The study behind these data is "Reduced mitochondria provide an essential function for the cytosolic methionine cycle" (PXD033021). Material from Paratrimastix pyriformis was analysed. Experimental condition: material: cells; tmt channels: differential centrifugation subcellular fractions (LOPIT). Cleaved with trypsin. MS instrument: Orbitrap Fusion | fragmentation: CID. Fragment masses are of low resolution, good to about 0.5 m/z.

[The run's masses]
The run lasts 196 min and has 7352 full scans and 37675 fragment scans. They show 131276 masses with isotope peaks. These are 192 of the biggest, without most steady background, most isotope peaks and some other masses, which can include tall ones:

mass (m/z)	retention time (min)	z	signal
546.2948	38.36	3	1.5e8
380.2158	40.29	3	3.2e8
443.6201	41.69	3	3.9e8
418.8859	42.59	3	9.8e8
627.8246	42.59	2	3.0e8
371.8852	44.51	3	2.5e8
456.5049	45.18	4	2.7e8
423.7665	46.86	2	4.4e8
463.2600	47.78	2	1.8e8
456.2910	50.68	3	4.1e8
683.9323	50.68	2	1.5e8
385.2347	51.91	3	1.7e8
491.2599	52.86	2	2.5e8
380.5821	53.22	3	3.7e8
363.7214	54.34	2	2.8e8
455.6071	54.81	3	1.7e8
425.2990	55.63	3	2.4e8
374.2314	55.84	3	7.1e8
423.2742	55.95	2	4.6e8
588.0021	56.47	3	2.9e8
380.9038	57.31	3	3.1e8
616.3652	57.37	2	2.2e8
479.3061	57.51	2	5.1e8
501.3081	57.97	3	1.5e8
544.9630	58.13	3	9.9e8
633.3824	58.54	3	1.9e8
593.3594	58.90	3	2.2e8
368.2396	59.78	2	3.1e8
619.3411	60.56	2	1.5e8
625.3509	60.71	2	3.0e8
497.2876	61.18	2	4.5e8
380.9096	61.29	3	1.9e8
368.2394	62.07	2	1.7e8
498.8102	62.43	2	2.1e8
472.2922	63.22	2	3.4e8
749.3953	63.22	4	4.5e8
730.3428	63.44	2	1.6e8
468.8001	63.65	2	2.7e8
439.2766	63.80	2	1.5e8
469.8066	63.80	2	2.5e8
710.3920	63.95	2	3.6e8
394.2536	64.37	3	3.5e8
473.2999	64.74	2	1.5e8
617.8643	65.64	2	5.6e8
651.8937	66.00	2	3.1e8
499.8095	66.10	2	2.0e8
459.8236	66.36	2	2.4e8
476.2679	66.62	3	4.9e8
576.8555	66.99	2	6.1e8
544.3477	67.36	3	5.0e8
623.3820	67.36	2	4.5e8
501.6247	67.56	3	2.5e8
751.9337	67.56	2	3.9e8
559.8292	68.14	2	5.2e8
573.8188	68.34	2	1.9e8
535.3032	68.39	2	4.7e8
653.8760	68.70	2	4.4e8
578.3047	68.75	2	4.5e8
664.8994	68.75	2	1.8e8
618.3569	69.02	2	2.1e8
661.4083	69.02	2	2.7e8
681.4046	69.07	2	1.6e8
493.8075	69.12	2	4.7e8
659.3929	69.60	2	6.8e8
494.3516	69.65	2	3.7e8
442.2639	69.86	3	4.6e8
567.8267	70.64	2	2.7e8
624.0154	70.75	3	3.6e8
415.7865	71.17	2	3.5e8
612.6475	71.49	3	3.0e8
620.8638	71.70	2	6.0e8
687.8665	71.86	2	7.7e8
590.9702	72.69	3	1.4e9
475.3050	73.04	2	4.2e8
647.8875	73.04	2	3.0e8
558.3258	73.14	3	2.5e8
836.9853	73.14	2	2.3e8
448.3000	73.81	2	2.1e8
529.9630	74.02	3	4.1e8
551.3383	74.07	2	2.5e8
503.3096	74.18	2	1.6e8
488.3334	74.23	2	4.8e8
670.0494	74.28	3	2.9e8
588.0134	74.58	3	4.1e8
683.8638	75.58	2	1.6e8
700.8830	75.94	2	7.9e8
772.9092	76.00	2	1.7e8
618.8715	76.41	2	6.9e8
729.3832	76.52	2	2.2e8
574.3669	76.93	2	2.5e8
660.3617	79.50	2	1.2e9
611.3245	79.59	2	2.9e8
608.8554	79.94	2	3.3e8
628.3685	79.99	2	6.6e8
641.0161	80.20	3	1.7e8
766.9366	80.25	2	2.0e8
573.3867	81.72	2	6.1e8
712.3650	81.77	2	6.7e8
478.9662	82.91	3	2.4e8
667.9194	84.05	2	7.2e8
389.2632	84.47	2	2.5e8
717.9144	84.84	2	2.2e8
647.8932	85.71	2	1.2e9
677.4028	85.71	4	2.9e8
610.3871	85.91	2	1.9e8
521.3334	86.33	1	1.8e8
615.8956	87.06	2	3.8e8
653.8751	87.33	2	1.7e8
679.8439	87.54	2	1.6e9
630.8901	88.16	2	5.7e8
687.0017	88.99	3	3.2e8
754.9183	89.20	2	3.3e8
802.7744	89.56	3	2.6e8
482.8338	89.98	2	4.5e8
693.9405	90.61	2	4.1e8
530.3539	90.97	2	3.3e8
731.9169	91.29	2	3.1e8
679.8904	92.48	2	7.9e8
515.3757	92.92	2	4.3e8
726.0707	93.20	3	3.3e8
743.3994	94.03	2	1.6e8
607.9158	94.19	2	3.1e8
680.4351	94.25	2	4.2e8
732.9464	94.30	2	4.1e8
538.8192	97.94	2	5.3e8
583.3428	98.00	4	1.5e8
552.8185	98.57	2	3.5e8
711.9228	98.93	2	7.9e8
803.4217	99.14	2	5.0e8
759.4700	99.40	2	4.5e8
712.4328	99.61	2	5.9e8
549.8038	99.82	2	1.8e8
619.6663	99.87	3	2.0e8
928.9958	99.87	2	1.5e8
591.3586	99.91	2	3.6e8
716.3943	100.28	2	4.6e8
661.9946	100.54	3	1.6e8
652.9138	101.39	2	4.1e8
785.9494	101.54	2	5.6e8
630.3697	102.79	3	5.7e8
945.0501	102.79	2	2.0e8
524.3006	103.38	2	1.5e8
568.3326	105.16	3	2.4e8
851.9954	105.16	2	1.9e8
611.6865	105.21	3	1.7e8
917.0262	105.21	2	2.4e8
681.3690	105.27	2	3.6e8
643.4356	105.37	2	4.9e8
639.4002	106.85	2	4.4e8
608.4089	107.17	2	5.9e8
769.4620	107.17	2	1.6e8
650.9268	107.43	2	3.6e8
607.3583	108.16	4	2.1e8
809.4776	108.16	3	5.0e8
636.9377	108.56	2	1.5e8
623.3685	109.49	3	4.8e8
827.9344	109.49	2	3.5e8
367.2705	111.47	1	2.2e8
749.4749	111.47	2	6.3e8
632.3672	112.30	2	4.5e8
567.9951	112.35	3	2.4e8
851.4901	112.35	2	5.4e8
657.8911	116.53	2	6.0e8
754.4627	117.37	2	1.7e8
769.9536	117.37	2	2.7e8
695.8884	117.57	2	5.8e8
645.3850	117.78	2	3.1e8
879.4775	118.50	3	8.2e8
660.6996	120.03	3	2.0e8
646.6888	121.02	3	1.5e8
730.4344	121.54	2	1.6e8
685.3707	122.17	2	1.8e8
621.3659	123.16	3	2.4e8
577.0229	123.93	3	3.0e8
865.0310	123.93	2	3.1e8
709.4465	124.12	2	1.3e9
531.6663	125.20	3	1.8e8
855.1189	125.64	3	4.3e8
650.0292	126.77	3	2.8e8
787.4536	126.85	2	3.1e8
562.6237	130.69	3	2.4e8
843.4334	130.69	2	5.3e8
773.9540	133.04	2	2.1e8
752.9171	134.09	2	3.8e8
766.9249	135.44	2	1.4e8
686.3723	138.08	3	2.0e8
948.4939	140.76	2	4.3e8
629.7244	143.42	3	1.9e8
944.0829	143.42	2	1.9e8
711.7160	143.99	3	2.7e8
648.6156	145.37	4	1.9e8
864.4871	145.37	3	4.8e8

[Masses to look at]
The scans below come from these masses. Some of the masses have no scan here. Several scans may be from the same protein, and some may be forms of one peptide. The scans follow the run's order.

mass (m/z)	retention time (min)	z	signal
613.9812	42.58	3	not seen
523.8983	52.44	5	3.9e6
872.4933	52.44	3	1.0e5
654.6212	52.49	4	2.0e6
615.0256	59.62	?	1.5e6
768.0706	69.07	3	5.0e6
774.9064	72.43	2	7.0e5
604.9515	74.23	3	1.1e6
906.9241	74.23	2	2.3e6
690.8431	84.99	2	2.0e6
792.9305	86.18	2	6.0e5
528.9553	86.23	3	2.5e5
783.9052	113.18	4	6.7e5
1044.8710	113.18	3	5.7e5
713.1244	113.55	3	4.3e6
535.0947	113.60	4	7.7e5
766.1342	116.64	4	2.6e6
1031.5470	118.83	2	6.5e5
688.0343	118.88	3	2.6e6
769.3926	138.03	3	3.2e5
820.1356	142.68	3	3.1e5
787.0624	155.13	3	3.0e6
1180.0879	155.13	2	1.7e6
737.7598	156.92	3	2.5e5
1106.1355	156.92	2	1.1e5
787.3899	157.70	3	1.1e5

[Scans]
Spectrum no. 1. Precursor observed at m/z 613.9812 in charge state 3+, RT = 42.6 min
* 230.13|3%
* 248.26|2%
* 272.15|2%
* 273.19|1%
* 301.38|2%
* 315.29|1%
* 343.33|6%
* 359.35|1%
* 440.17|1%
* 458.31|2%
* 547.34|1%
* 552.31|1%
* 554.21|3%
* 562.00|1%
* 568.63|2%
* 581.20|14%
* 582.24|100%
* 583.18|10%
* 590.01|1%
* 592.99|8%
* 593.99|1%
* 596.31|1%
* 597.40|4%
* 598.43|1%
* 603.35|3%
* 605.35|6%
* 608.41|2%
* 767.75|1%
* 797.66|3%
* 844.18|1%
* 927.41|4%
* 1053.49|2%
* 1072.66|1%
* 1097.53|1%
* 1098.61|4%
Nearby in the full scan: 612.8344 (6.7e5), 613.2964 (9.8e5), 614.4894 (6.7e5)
Fragment annotation: nothing assigned
Leading candidate: no reliable match

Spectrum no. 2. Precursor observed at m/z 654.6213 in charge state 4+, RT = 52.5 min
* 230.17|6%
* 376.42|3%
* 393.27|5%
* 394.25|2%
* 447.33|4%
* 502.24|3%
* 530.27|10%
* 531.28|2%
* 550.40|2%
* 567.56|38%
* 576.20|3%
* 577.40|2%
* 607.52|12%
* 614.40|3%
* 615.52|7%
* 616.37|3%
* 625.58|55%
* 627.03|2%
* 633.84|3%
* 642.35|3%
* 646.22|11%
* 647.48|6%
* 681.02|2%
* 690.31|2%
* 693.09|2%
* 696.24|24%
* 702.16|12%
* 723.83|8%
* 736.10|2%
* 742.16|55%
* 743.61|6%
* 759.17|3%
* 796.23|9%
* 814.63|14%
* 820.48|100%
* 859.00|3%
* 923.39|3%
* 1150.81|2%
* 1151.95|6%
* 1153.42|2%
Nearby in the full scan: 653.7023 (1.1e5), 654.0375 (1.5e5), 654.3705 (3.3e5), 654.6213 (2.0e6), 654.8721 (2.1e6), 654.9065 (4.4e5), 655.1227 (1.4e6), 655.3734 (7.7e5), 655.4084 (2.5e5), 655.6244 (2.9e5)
Fragment annotation:
376.42 → y(1)
447.33 → y(2)
576.20 → y(3)
647.48 → y(4)
567.56 → y(6) 2+
702.16 → y(9) 2+
759.17 → y(10) 2+
696.24 → y(13) 3+
393.27 → b(1)
530.27 → b(2)
550.40 → b(5) 2+
607.52 → b(6) 2+
502.24 → a(2)
531.28 → b(2) isotope
Leading candidate: [TMT6plex]-YHPDK[TMT6plex]NPGDK[TMT6plex]EAEAK[TMT6plex]
Probability correct: 99%
Source protein: DnaJ shv (PAPYR_5254, A0ABQ8UJH6)

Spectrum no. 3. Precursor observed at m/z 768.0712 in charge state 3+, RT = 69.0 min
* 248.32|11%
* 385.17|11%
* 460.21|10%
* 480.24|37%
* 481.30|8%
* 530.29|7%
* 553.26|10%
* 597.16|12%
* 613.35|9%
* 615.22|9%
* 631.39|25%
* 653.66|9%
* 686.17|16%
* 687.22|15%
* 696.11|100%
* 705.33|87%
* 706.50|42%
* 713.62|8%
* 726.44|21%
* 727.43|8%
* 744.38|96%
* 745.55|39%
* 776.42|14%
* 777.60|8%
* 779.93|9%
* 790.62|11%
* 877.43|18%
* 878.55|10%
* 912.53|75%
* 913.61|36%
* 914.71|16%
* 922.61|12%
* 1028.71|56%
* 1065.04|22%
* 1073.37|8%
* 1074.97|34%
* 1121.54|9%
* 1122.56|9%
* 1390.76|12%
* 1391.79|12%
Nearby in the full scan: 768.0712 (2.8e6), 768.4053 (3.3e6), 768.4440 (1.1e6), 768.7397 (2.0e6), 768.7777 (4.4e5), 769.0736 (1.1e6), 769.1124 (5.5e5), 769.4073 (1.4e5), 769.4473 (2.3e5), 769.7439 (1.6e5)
Fragment annotation:
480.24 → y(4)
705.33 → y(6)
776.42 → y(7)
877.43 → y(8)
1121.54 → y(10)
597.16 → y(11) 2+
1390.76 → y(13)
696.11 → y(13) 2+
779.93 → y(15) 2+
922.61 → y(18) 2+
530.29 → b(4)
631.39 → b(5)
744.38 → b(6)
912.53 → b(8)
713.62 → b(13) 2+
1065.04 → b(20) 2+
613.35 → b(5)-H2O
726.44 → b(6)-H2O
790.62 → b(15)-H2O 2+
481.30 → y(4) isotope
706.50 → y(6) isotope
727.43 → b(6)-H2O isotope
745.55 → b(6) isotope
777.60 → y(7) isotope
878.55 → y(8) isotope
913.61 → b(8) isotope
1391.79 → y(13) isotope
Leading candidate: [TMT6plex]-SAAATLPAPTADETAPQPAHR
Probability correct: 99%
Source protein: U3 small nucleolar RNA-interacting protein 2 (PAPYR_4354, A0ABQ8UQ03)

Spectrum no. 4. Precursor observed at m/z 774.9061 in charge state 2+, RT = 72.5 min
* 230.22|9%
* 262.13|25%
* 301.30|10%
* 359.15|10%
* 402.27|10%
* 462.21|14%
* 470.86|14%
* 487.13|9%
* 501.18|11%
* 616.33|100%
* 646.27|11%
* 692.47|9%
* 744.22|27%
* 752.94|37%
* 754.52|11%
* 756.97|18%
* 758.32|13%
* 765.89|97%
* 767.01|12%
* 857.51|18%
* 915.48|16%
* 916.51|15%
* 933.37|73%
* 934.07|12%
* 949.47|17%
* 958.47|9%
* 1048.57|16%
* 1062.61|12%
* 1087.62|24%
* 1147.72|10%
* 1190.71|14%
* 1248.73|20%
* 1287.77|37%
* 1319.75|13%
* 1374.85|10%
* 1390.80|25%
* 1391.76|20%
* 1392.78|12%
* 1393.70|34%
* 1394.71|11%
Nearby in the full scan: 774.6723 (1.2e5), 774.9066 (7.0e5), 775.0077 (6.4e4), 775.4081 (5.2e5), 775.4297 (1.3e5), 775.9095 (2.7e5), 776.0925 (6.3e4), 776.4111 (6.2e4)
Fragment annotation:
262.13 → y(2)
462.21 → y(4)
692.47 → y(6)
933.37 → y(8)
1048.57 → y(9)
1147.72 → y(10)
1248.73 → y(11)
301.30 → b(1)
402.27 → b(2)
501.18 → b(3)
616.33 → b(4)
744.22 → b(5)
857.51 → b(6)
958.47 → b(7)
1087.62 → b(8)
1287.77 → b(10)
1374.85 → b(11)
915.48 → y(8)-H2O
765.89 → p-H2O 2+
Leading candidate: [TMT6plex]-ATVDQITEAESR
Probability correct: 99%
Source protein: Calcineurin-like phosphoesterase domain-containing protein (PAPYR_3556, A0ABQ8ULV9)

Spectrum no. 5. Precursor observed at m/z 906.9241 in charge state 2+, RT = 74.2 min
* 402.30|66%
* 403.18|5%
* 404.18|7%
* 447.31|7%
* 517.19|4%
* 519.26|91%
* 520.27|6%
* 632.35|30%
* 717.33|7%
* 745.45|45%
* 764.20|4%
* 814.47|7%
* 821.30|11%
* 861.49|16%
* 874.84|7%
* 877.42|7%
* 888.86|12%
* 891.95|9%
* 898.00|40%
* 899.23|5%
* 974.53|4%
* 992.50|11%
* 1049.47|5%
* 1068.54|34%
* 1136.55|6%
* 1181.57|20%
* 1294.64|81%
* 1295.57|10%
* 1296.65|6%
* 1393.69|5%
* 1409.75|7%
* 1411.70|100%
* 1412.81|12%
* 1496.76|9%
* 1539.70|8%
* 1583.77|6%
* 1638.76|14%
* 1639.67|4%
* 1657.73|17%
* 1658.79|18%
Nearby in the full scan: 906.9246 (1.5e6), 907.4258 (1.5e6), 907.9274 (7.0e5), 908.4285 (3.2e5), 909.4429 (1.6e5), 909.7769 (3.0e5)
Fragment annotation:
402.30 → y(4)
517.19 → y(5)
821.30 → y(8)
1068.54 → y(10)
1181.57 → y(11)
1294.64 → y(12)
1409.75 → y(13)
1496.76 → y(14)
404.18 → b(2)
519.26 → b(3)
632.35 → b(4)
745.45 → b(5)
992.50 → b(7)
1049.47 → b(8)
1136.55 → b(9)
1296.65 → b(10)
1411.70 → b(11)
1539.70 → b(13)
1638.76 → b(14)
974.53 → b(7)-H2O
1393.69 → b(11)-H2O
717.33 → a(5)
877.42 → a(6)
898.00 → p-H2O 2+
403.18 → y(4) isotope
520.27 → b(3) isotope
1295.57 → y(12) isotope
1412.81 → b(11) isotope
1639.67 → b(14) isotope
Leading candidate: [TMT6plex]-SSDLLC[Carbamidomethyl]SGSC[Carbamidomethyl]DGAVR
Probability correct: 99%
Source protein: U3 small nucleolar RNA-interacting protein 2 (PAPYR_4354, A0ABQ8UQ03)

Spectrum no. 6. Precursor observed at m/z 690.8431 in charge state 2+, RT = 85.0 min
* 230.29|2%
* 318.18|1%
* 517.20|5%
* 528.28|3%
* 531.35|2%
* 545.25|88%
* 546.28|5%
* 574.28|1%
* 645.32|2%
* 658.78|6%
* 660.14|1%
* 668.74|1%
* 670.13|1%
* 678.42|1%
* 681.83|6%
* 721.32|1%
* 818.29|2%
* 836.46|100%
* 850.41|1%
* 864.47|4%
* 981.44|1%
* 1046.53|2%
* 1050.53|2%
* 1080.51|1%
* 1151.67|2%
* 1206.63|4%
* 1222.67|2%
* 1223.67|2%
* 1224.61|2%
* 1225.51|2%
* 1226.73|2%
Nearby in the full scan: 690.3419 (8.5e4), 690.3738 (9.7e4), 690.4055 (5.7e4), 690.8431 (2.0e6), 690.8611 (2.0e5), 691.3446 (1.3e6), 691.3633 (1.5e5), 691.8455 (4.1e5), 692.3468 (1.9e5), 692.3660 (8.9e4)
Fragment annotation:
545.25 → y(4)
864.47 → y(7)
517.20 → b(3)
836.46 → b(6)
1206.63 → b(9)
528.28 → y(4)-NH3
681.83 → p-H2O 2+
Leading candidate: [TMT6plex]-TGEGFDPLC[Carbamidomethyl]R
Probability correct: 99%
Source protein: Palmitoyltransferase (PAPYR_815, A0ABQ8UUJ4)

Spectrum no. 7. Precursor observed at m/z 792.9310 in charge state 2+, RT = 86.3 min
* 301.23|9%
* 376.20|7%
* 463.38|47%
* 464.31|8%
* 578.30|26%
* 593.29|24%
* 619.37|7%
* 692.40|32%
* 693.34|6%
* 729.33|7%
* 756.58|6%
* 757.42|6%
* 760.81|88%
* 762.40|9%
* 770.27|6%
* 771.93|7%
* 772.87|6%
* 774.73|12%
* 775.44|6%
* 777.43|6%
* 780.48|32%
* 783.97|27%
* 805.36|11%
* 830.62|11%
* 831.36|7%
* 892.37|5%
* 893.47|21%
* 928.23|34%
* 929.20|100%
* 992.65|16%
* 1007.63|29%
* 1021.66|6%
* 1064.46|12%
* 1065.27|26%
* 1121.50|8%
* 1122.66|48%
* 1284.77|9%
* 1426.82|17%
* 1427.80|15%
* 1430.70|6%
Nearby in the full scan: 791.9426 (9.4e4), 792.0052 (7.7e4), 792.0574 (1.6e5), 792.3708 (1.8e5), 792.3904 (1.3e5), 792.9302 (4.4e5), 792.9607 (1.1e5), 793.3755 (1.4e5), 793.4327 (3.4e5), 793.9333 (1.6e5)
Fragment annotation:
376.20 → y(1)
463.38 → y(2)
578.30 → y(3)
780.48 → y(5)
893.47 → y(6)
992.65 → y(7)
1121.50 → y(8)
1284.77 → y(9)
301.23 → b(1)
593.29 → b(3)
692.40 → b(4)
805.36 → b(5)
892.37 → b(6)
1007.63 → b(7)
1122.66 → b(8)
762.40 → y(5)-H2O
777.43 → a(5)
783.97 → p-H2O 2+
Leading candidate: [TMT6plex]-AYEVLSDDSK[TMT6plex]
Probability correct: 99%
Source protein: DnaJ shv (PAPYR_5254, A0ABQ8UJH6)

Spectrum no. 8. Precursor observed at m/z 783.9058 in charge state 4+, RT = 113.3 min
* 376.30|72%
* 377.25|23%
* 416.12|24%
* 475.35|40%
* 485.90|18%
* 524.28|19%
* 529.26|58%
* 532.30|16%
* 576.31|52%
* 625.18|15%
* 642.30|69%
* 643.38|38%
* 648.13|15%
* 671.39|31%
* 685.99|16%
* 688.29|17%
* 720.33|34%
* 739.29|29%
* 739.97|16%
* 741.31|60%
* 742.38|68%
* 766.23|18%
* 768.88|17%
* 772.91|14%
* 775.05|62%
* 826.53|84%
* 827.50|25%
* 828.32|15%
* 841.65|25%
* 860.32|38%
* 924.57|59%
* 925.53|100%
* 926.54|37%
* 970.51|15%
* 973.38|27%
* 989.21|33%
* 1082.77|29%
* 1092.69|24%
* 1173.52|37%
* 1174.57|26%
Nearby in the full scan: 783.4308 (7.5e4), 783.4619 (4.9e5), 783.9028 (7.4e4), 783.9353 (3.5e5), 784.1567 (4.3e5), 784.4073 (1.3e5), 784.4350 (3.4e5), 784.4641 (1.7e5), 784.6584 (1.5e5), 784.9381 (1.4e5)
Fragment annotation:
532.30 → y(2)
688.29 → y(10) 2+
860.32 → y(13) 2+
924.57 → y(14) 2+
989.21 → y(15) 2+
742.38 → b(5)
841.65 → b(6)
970.51 → b(7)
485.90 → b(7) 2+
Leading candidate: [TMT6plex]-VNSLVVEGEEEDDLQLAESADEK[TMT6plex]R
Probability correct: 90%
Source protein: U3 small nucleolar RNA-interacting protein 2 (PAPYR_4354, A0ABQ8UQ03)

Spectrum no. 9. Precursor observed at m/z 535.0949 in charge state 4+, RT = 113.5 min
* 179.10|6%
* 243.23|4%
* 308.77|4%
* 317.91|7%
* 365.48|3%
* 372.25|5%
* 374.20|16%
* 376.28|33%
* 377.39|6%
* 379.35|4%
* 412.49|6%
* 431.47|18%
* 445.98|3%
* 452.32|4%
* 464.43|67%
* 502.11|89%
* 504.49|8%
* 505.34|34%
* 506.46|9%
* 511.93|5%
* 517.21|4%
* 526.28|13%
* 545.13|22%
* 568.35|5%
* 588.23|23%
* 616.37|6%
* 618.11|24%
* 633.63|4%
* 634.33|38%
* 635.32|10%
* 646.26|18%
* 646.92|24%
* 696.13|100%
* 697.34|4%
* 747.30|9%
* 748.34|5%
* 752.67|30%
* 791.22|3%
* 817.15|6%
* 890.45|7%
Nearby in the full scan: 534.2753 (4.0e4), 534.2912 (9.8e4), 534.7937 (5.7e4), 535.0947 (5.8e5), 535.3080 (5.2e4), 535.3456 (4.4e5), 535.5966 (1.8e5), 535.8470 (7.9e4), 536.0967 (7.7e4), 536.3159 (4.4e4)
Fragment annotation:
376.28 → y(1)
505.34 → y(2)
634.33 → y(3)
317.91 → y(3) 2+
747.30 → y(4)
374.20 → y(4) 2+
452.32 → y(6) 2+
502.11 → y(7) 2+
511.93 → b(5) 2+
568.35 → b(6) 2+
618.11 → b(7) 2+
646.92 → b(8) 2+
696.13 → b(9) 2+
752.67 → b(10) 2+
817.15 → b(11) 2+
616.37 → y(3)-H2O
377.39 → y(1) isotope
506.46 → y(2) isotope
635.32 → y(3) isotope
748.34 → y(4) isotope
Leading candidate: [TMT6plex]-K[TMT6plex]LPPQLVGVIEEK[TMT6plex]
Probability correct: 99%
Source protein: CAAX prenyl protease (PAPYR_438, A0ABQ8UZI0)

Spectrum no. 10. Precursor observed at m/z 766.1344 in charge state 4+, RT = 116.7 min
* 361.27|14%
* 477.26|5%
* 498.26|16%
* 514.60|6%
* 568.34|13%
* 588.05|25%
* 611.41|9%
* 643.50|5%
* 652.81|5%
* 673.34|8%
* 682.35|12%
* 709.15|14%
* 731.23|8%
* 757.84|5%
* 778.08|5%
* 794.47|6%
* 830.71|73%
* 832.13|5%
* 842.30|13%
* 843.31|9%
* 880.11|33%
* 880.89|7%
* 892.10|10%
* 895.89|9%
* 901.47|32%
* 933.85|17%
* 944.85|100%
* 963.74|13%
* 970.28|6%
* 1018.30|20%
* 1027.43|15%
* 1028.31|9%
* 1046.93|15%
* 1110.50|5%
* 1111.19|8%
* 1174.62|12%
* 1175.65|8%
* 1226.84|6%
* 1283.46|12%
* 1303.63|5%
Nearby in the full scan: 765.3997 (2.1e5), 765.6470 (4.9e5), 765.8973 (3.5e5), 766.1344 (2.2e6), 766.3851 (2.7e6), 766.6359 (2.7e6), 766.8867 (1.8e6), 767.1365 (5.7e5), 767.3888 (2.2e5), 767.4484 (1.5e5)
Fragment annotation:
361.27 → y(2)
498.26 → y(3)
611.41 → y(4)
682.35 → y(5)
842.30 → y(6)
970.28 → y(7)
1027.43 → y(8)
1174.62 → y(9)
588.05 → y(9) 2+
1303.63 → y(10)
778.08 → y(19) 3+
731.23 → b(5)
568.34 → b(8) 2+
673.34 → b(10) 2+
709.15 → b(11) 2+
830.71 → b(13) 2+
880.11 → b(14) 2+
944.85 → b(15) 2+
1018.30 → b(16) 2+
1046.93 → b(17) 2+
1110.50 → b(18) 2+
901.47 → b(22) 3+
843.31 → y(6) isotope
1028.31 → y(8) isotope
1175.65 → y(9) isotope
Leading candidate: [TMT6plex]-EATAETFRPLADQVEFGQC[Carbamidomethyl]ALHWR
Probability correct: 99%
Source protein: U3 small nucleolar RNA-interacting protein 2 (PAPYR_4354, A0ABQ8UQ03)

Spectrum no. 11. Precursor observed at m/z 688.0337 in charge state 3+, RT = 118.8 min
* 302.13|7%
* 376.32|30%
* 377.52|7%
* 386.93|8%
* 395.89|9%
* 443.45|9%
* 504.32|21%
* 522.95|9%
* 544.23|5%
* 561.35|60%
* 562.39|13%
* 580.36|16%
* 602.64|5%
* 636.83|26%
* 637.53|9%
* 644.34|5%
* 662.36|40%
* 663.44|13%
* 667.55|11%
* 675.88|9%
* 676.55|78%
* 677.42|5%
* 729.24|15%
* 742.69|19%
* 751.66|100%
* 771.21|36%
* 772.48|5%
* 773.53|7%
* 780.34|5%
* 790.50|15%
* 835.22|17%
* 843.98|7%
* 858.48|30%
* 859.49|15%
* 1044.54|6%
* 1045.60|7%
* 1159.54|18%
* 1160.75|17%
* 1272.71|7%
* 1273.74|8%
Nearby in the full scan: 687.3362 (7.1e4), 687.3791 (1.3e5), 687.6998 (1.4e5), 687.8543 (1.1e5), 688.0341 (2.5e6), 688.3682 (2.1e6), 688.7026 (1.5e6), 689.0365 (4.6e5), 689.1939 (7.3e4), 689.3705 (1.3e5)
Fragment annotation:
376.32 → y(1)
504.32 → y(2)
561.35 → y(3)
662.36 → y(4)
790.50 → y(5)
395.89 → y(5) 2+
602.64 → y(8) 2+
667.55 → y(9) 2+
858.48 → b(6)
1044.54 → b(7)
522.95 → b(7) 2+
1159.54 → b(8)
580.36 → b(8) 2+
1272.71 → b(9)
636.83 → b(9) 2+
751.66 → b(11) 2+
780.34 → b(12) 2+
843.98 → b(13) 2+
544.23 → y(3)-NH3
644.34 → y(4)-H2O
772.48 → y(5)-H2O
771.21 → b(12)-H2O 2+
562.39 → y(3) isotope
663.44 → y(4) isotope
Leading candidate: [TMT6plex]-DGDVLEWDLQTGQK[TMT6plex]
Probability correct: 99%
Source protein: U3 small nucleolar RNA-interacting protein 2 (PAPYR_4354, A0ABQ8UQ03)

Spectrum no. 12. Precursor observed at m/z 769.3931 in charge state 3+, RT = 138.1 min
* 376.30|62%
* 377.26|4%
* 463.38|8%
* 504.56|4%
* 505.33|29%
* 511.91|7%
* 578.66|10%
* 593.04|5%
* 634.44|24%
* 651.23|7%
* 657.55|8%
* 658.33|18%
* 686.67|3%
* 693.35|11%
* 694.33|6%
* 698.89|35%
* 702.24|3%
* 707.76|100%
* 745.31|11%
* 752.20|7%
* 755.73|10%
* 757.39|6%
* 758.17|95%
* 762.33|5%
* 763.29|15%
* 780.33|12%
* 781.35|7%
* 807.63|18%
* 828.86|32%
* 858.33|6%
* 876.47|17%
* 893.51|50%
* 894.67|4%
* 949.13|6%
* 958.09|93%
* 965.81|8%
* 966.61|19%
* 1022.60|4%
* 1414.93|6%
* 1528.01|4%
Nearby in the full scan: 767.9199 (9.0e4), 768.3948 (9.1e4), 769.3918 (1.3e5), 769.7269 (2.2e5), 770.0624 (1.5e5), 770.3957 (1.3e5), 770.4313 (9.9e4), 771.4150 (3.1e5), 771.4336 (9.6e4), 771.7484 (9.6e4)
Against scan 7, the neutral mass is about 721.31 Da heavier. Recurring here: that scan's y(1), y(2), y(5) and y(6). Moved by the same mass: scan 7's b(1) to 1022.60 (b(7) here).
Fragment annotation:
376.30 → y(1)
463.38 → y(2)
693.35 → y(4)
780.33 → y(5)
893.51 → y(6)
1022.60 → b(7)
511.91 → b(7) 2+
657.55 → b(9) 2+
707.76 → b(10) 2+
807.63 → b(12) 2+
876.47 → y(6)-NH3
694.33 → y(4) isotope
781.35 → y(5) isotope
894.67 → y(6) isotope
Leading candidate: [TMT6plex]-FM[Oxidation]EIANAYEVLSDDSK[TMT6plex]
Probability correct: 99%
Source protein: DnaJ shv (PAPYR_5254, A0ABQ8UJH6)

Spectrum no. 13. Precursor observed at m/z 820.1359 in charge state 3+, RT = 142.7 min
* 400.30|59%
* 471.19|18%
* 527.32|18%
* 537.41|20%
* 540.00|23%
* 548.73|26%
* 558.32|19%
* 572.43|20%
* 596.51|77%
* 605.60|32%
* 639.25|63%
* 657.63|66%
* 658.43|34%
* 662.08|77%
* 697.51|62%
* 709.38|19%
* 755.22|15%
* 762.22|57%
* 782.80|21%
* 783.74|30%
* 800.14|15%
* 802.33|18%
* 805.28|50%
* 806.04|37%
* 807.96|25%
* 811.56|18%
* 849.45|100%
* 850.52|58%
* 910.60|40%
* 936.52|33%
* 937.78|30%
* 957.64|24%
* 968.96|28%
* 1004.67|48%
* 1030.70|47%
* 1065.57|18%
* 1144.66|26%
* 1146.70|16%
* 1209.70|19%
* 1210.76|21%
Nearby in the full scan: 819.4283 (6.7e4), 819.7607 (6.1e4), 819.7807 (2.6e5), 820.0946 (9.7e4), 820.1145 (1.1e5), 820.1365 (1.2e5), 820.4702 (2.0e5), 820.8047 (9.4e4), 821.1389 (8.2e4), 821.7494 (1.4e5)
Fragment annotation:
400.30 → y(4)
471.19 → y(5)
639.25 → y(7)
849.45 → y(9)
936.52 → y(10)
1065.57 → y(11)
527.32 → b(3)
1209.70 → b(10)
662.08 → b(11) 2+
697.51 → b(12) 2+
762.22 → b(13) 2+
805.28 → b(14) 2+
910.60 → b(16) 2+
957.64 → y(20)-H2O 2+
850.52 → y(9) isotope
Leading candidate: [TMT6plex]-LALPGADQTILAESPLPAAPGAR
Probability correct: 90%
Source protein: PNPLA domain-containing protein (PAPYR_2543, A0ABQ8UPK4)

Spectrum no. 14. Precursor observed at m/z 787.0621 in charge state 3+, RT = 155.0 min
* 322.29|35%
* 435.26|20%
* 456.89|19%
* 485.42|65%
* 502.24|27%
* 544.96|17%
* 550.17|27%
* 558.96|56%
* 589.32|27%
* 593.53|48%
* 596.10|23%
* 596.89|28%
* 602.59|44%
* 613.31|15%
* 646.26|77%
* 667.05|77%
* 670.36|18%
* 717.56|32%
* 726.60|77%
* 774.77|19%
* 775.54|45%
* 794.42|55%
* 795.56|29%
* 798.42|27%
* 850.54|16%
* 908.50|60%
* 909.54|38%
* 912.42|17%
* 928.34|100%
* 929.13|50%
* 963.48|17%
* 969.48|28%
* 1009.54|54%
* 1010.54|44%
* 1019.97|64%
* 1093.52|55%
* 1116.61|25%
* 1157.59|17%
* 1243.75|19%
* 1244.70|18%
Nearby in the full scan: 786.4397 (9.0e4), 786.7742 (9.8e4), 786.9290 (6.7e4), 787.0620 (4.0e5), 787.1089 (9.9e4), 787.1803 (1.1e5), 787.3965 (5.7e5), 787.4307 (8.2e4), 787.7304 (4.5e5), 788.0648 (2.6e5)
Fragment annotation:
322.29 → y(2)
435.26 → y(3)
794.42 → y(6)
908.50 → y(7)
1009.54 → y(8)
1243.75 → y(10)
502.24 → b(3)
670.36 → b(5)
798.42 → b(6)
912.42 → b(8)
456.89 → b(8) 2+
969.48 → b(9)
1116.61 → b(10)
558.96 → b(10) 2+
602.59 → b(11) 2+
726.60 → b(13) 2+
1019.97 → b(18) 2+
1093.52 → b(19) 2+
613.31 → y(10)-H2O 2+
593.53 → b(11)-H2O 2+
667.05 → b(12)-H2O 2+
717.56 → b(13)-H2O 2+
795.56 → y(6) isotope
909.54 → y(7) isotope
1010.54 → y(8) isotope
1244.70 → y(10) isotope
Leading candidate: [TMT6plex]-QGSPAQGGGFSFTNPFDIFR
Probability correct: 99%
Source protein: DnaJ shv (PAPYR_5254, A0ABQ8UJH6)

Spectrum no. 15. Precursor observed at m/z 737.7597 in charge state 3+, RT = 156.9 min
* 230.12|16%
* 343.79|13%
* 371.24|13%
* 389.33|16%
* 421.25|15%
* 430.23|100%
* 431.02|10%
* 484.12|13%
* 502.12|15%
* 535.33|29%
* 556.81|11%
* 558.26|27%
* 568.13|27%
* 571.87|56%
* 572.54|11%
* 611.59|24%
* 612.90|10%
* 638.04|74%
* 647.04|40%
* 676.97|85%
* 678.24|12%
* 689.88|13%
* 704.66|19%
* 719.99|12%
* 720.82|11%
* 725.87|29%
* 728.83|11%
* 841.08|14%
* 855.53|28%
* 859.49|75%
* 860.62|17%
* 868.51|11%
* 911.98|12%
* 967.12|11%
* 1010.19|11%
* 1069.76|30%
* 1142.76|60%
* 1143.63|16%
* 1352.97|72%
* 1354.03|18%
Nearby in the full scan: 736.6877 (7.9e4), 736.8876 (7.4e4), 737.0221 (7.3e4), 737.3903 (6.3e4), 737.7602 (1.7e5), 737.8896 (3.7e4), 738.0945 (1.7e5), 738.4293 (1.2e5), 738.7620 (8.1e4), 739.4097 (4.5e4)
Fragment annotation:
704.66 → y(6)
1142.76 → y(10)
571.87 → y(10) 2+
1352.97 → y(12)
676.97 → y(12) 2+
855.53 → y(13) 2+
502.12 → b(4)
859.49 → b(5)
430.23 → b(5) 2+
1069.76 → b(7)
535.33 → b(7) 2+
689.88 → b(10) 2+
868.51 → b(13) 2+
1010.19 → b(16)-H2O 2+
371.24 → b(3)-H2O or y(3)-H2O
389.33 → y(3) or b(3)
911.98 → b(14) 2+ or y(14) 2+
860.62 → b(5) isotope
1143.63 → y(10) isotope
1354.03 → y(12) isotope
Leading candidate: [Acetyl]-MQSLK[TMT6plex]PIPLVEDLSTIR
Probability correct: 99%
Source protein: Calcineurin-like phosphoesterase domain-containing protein (PAPYR_3556, A0ABQ8ULV9)

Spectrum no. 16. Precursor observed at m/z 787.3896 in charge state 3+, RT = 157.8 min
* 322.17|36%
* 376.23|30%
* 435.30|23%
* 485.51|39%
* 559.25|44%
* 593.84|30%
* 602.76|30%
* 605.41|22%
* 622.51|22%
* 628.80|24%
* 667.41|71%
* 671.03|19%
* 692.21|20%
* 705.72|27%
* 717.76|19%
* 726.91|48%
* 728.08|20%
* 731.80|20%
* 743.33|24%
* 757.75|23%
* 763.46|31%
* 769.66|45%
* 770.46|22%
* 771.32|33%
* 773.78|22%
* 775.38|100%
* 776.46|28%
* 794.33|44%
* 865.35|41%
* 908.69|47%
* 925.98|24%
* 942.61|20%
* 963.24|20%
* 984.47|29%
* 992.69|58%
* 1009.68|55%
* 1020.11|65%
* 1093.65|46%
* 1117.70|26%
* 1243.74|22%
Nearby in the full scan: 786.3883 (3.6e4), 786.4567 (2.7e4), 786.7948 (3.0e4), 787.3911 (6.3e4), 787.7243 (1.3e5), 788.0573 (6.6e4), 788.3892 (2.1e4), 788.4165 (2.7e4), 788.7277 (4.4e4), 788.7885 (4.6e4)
Compared with scan 14, the neutral mass is about 0.98 Da heavier. Shared peaks include that scan's b(18) 2+, b(19) 2+, y(2), y(3), y(6), y(7), y(8) and y(10).
Fragment annotation:
322.17 → y(2)
435.30 → y(3)
794.33 → y(6)
908.69 → y(7)
1009.68 → y(8)
1243.74 → y(10)
622.51 → y(10) 2+
1117.70 → b(10)
559.25 → b(10) 2+
602.76 → b(11) 2+
726.91 → b(13) 2+
1020.11 → b(18) 2+
1093.65 → b(19) 2+
593.84 → b(11)-H2O 2+
667.41 → b(12)-H2O 2+
942.61 → a(9)
Leading candidate: [TMT6plex]-Q[Deamidated]GSPAQGGGFSFTNPFDIFR
Probability correct: 75%
Also possible: [TMT6plex]-QGSPAQ[Deamidated]GGGFSFTNPFDIFR (prob. 10%)
Source protein: DnaJ shv (PAPYR_5254, A0ABQ8UJH6)

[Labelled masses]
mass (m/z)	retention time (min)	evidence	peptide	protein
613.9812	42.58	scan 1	no label	-
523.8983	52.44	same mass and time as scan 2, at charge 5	[TMT6plex]-YHPDK[TMT6plex]NPGDK[TMT6plex]EAEAK[TMT6plex]	DnaJ shv (A0ABQ8UJH6)
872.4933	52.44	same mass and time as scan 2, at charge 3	[TMT6plex]-YHPDK[TMT6plex]NPGDK[TMT6plex]EAEAK[TMT6plex]	DnaJ shv (A0ABQ8UJH6)
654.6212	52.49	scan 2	[TMT6plex]-YHPDK[TMT6plex]NPGDK[TMT6plex]EAEAK[TMT6plex]	DnaJ shv (A0ABQ8UJH6)
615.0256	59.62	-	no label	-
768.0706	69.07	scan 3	[TMT6plex]-SAAATLPAPTADETAPQPAHR	U3 small nucleolar RNA-interacting protein 2 (A0ABQ8UQ03)
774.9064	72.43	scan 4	[TMT6plex]-ATVDQITEAESR	Calcineurin-like phosphoesterase domain-containing protein (A0ABQ8ULV9)
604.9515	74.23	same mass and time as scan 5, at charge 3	[TMT6plex]-SSDLLC[Carbamidomethyl]SGSC[Carbamidomethyl]DGAVR	U3 small nucleolar RNA-interacting protein 2 (A0ABQ8UQ03)
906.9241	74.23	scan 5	[TMT6plex]-SSDLLC[Carbamidomethyl]SGSC[Carbamidomethyl]DGAVR	U3 small nucleolar RNA-interacting protein 2 (A0ABQ8UQ03)
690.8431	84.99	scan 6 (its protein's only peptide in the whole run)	[TMT6plex]-TGEGFDPLC[Carbamidomethyl]R	Palmitoyltransferase (A0ABQ8UUJ4) (rests on one peptide)
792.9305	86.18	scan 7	[TMT6plex]-AYEVLSDDSK[TMT6plex]	DnaJ shv (A0ABQ8UJH6)
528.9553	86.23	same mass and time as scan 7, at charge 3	[TMT6plex]-AYEVLSDDSK[TMT6plex]	DnaJ shv (A0ABQ8UJH6)
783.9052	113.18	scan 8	[TMT6plex]-VNSLVVEGEEEDDLQLAESADEK[TMT6plex]R	U3 small nucleolar RNA-interacting protein 2 (A0ABQ8UQ03)
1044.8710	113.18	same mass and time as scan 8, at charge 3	[TMT6plex]-VNSLVVEGEEEDDLQLAESADEK[TMT6plex]R	U3 small nucleolar RNA-interacting protein 2 (A0ABQ8UQ03)
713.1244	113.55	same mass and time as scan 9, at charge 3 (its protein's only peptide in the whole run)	[TMT6plex]-K[TMT6plex]LPPQLVGVIEEK[TMT6plex]	CAAX prenyl protease (A0ABQ8UZI0) (rests on one peptide)
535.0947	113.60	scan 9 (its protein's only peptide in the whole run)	[TMT6plex]-K[TMT6plex]LPPQLVGVIEEK[TMT6plex]	CAAX prenyl protease (A0ABQ8UZI0) (rests on one peptide)
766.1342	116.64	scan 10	[TMT6plex]-EATAETFRPLADQVEFGQC[Carbamidomethyl]ALHWR	U3 small nucleolar RNA-interacting protein 2 (A0ABQ8UQ03)
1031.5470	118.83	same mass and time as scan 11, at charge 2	[TMT6plex]-DGDVLEWDLQTGQK[TMT6plex]	U3 small nucleolar RNA-interacting protein 2 (A0ABQ8UQ03)
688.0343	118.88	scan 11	[TMT6plex]-DGDVLEWDLQTGQK[TMT6plex]	U3 small nucleolar RNA-interacting protein 2 (A0ABQ8UQ03)
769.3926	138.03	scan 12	[TMT6plex]-FM[Oxidation]EIANAYEVLSDDSK[TMT6plex]	DnaJ shv (A0ABQ8UJH6)
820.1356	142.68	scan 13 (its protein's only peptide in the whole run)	[TMT6plex]-LALPGADQTILAESPLPAAPGAR	PNPLA domain-containing protein (A0ABQ8UPK4) (rests on one peptide)
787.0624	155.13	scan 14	[TMT6plex]-QGSPAQGGGFSFTNPFDIFR	DnaJ shv (A0ABQ8UJH6)
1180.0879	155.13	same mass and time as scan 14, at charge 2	[TMT6plex]-QGSPAQGGGFSFTNPFDIFR	DnaJ shv (A0ABQ8UJH6)
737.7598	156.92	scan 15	[Acetyl]-MQSLK[TMT6plex]PIPLVEDLSTIR	Calcineurin-like phosphoesterase domain-containing protein (A0ABQ8ULV9)
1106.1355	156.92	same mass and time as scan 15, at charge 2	[Acetyl]-MQSLK[TMT6plex]PIPLVEDLSTIR	Calcineurin-like phosphoesterase domain-containing protein (A0ABQ8ULV9)
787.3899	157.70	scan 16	[TMT6plex]-Q[Deamidated]GSPAQGGGFSFTNPFDIFR (site uncertain)	DnaJ shv (A0ABQ8UJH6)

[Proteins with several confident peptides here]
- Scans 2, 7, 12, 14 and 16: 4 peptides of DnaJ shv (PAPYR_5254, A0ABQ8UJH6). These scans cover residues 44-74 and 88-107 of its 349 residues.
- Scans 3, 5, 8, 10 and 11: 5 peptides of U3 small nucleolar RNA-interacting protein 2 (PAPYR_4354, A0ABQ8UQ03). These scans cover residues 8-31, 59-82, 105-118, 349-363 and 442-462 of its 578 residues.
- Scans 4 and 15: 2 peptides of Calcineurin-like phosphoesterase domain-containing protein (PAPYR_3556, A0ABQ8ULV9). These scans cover residues 1-17 and 78-89 of its 378 residues.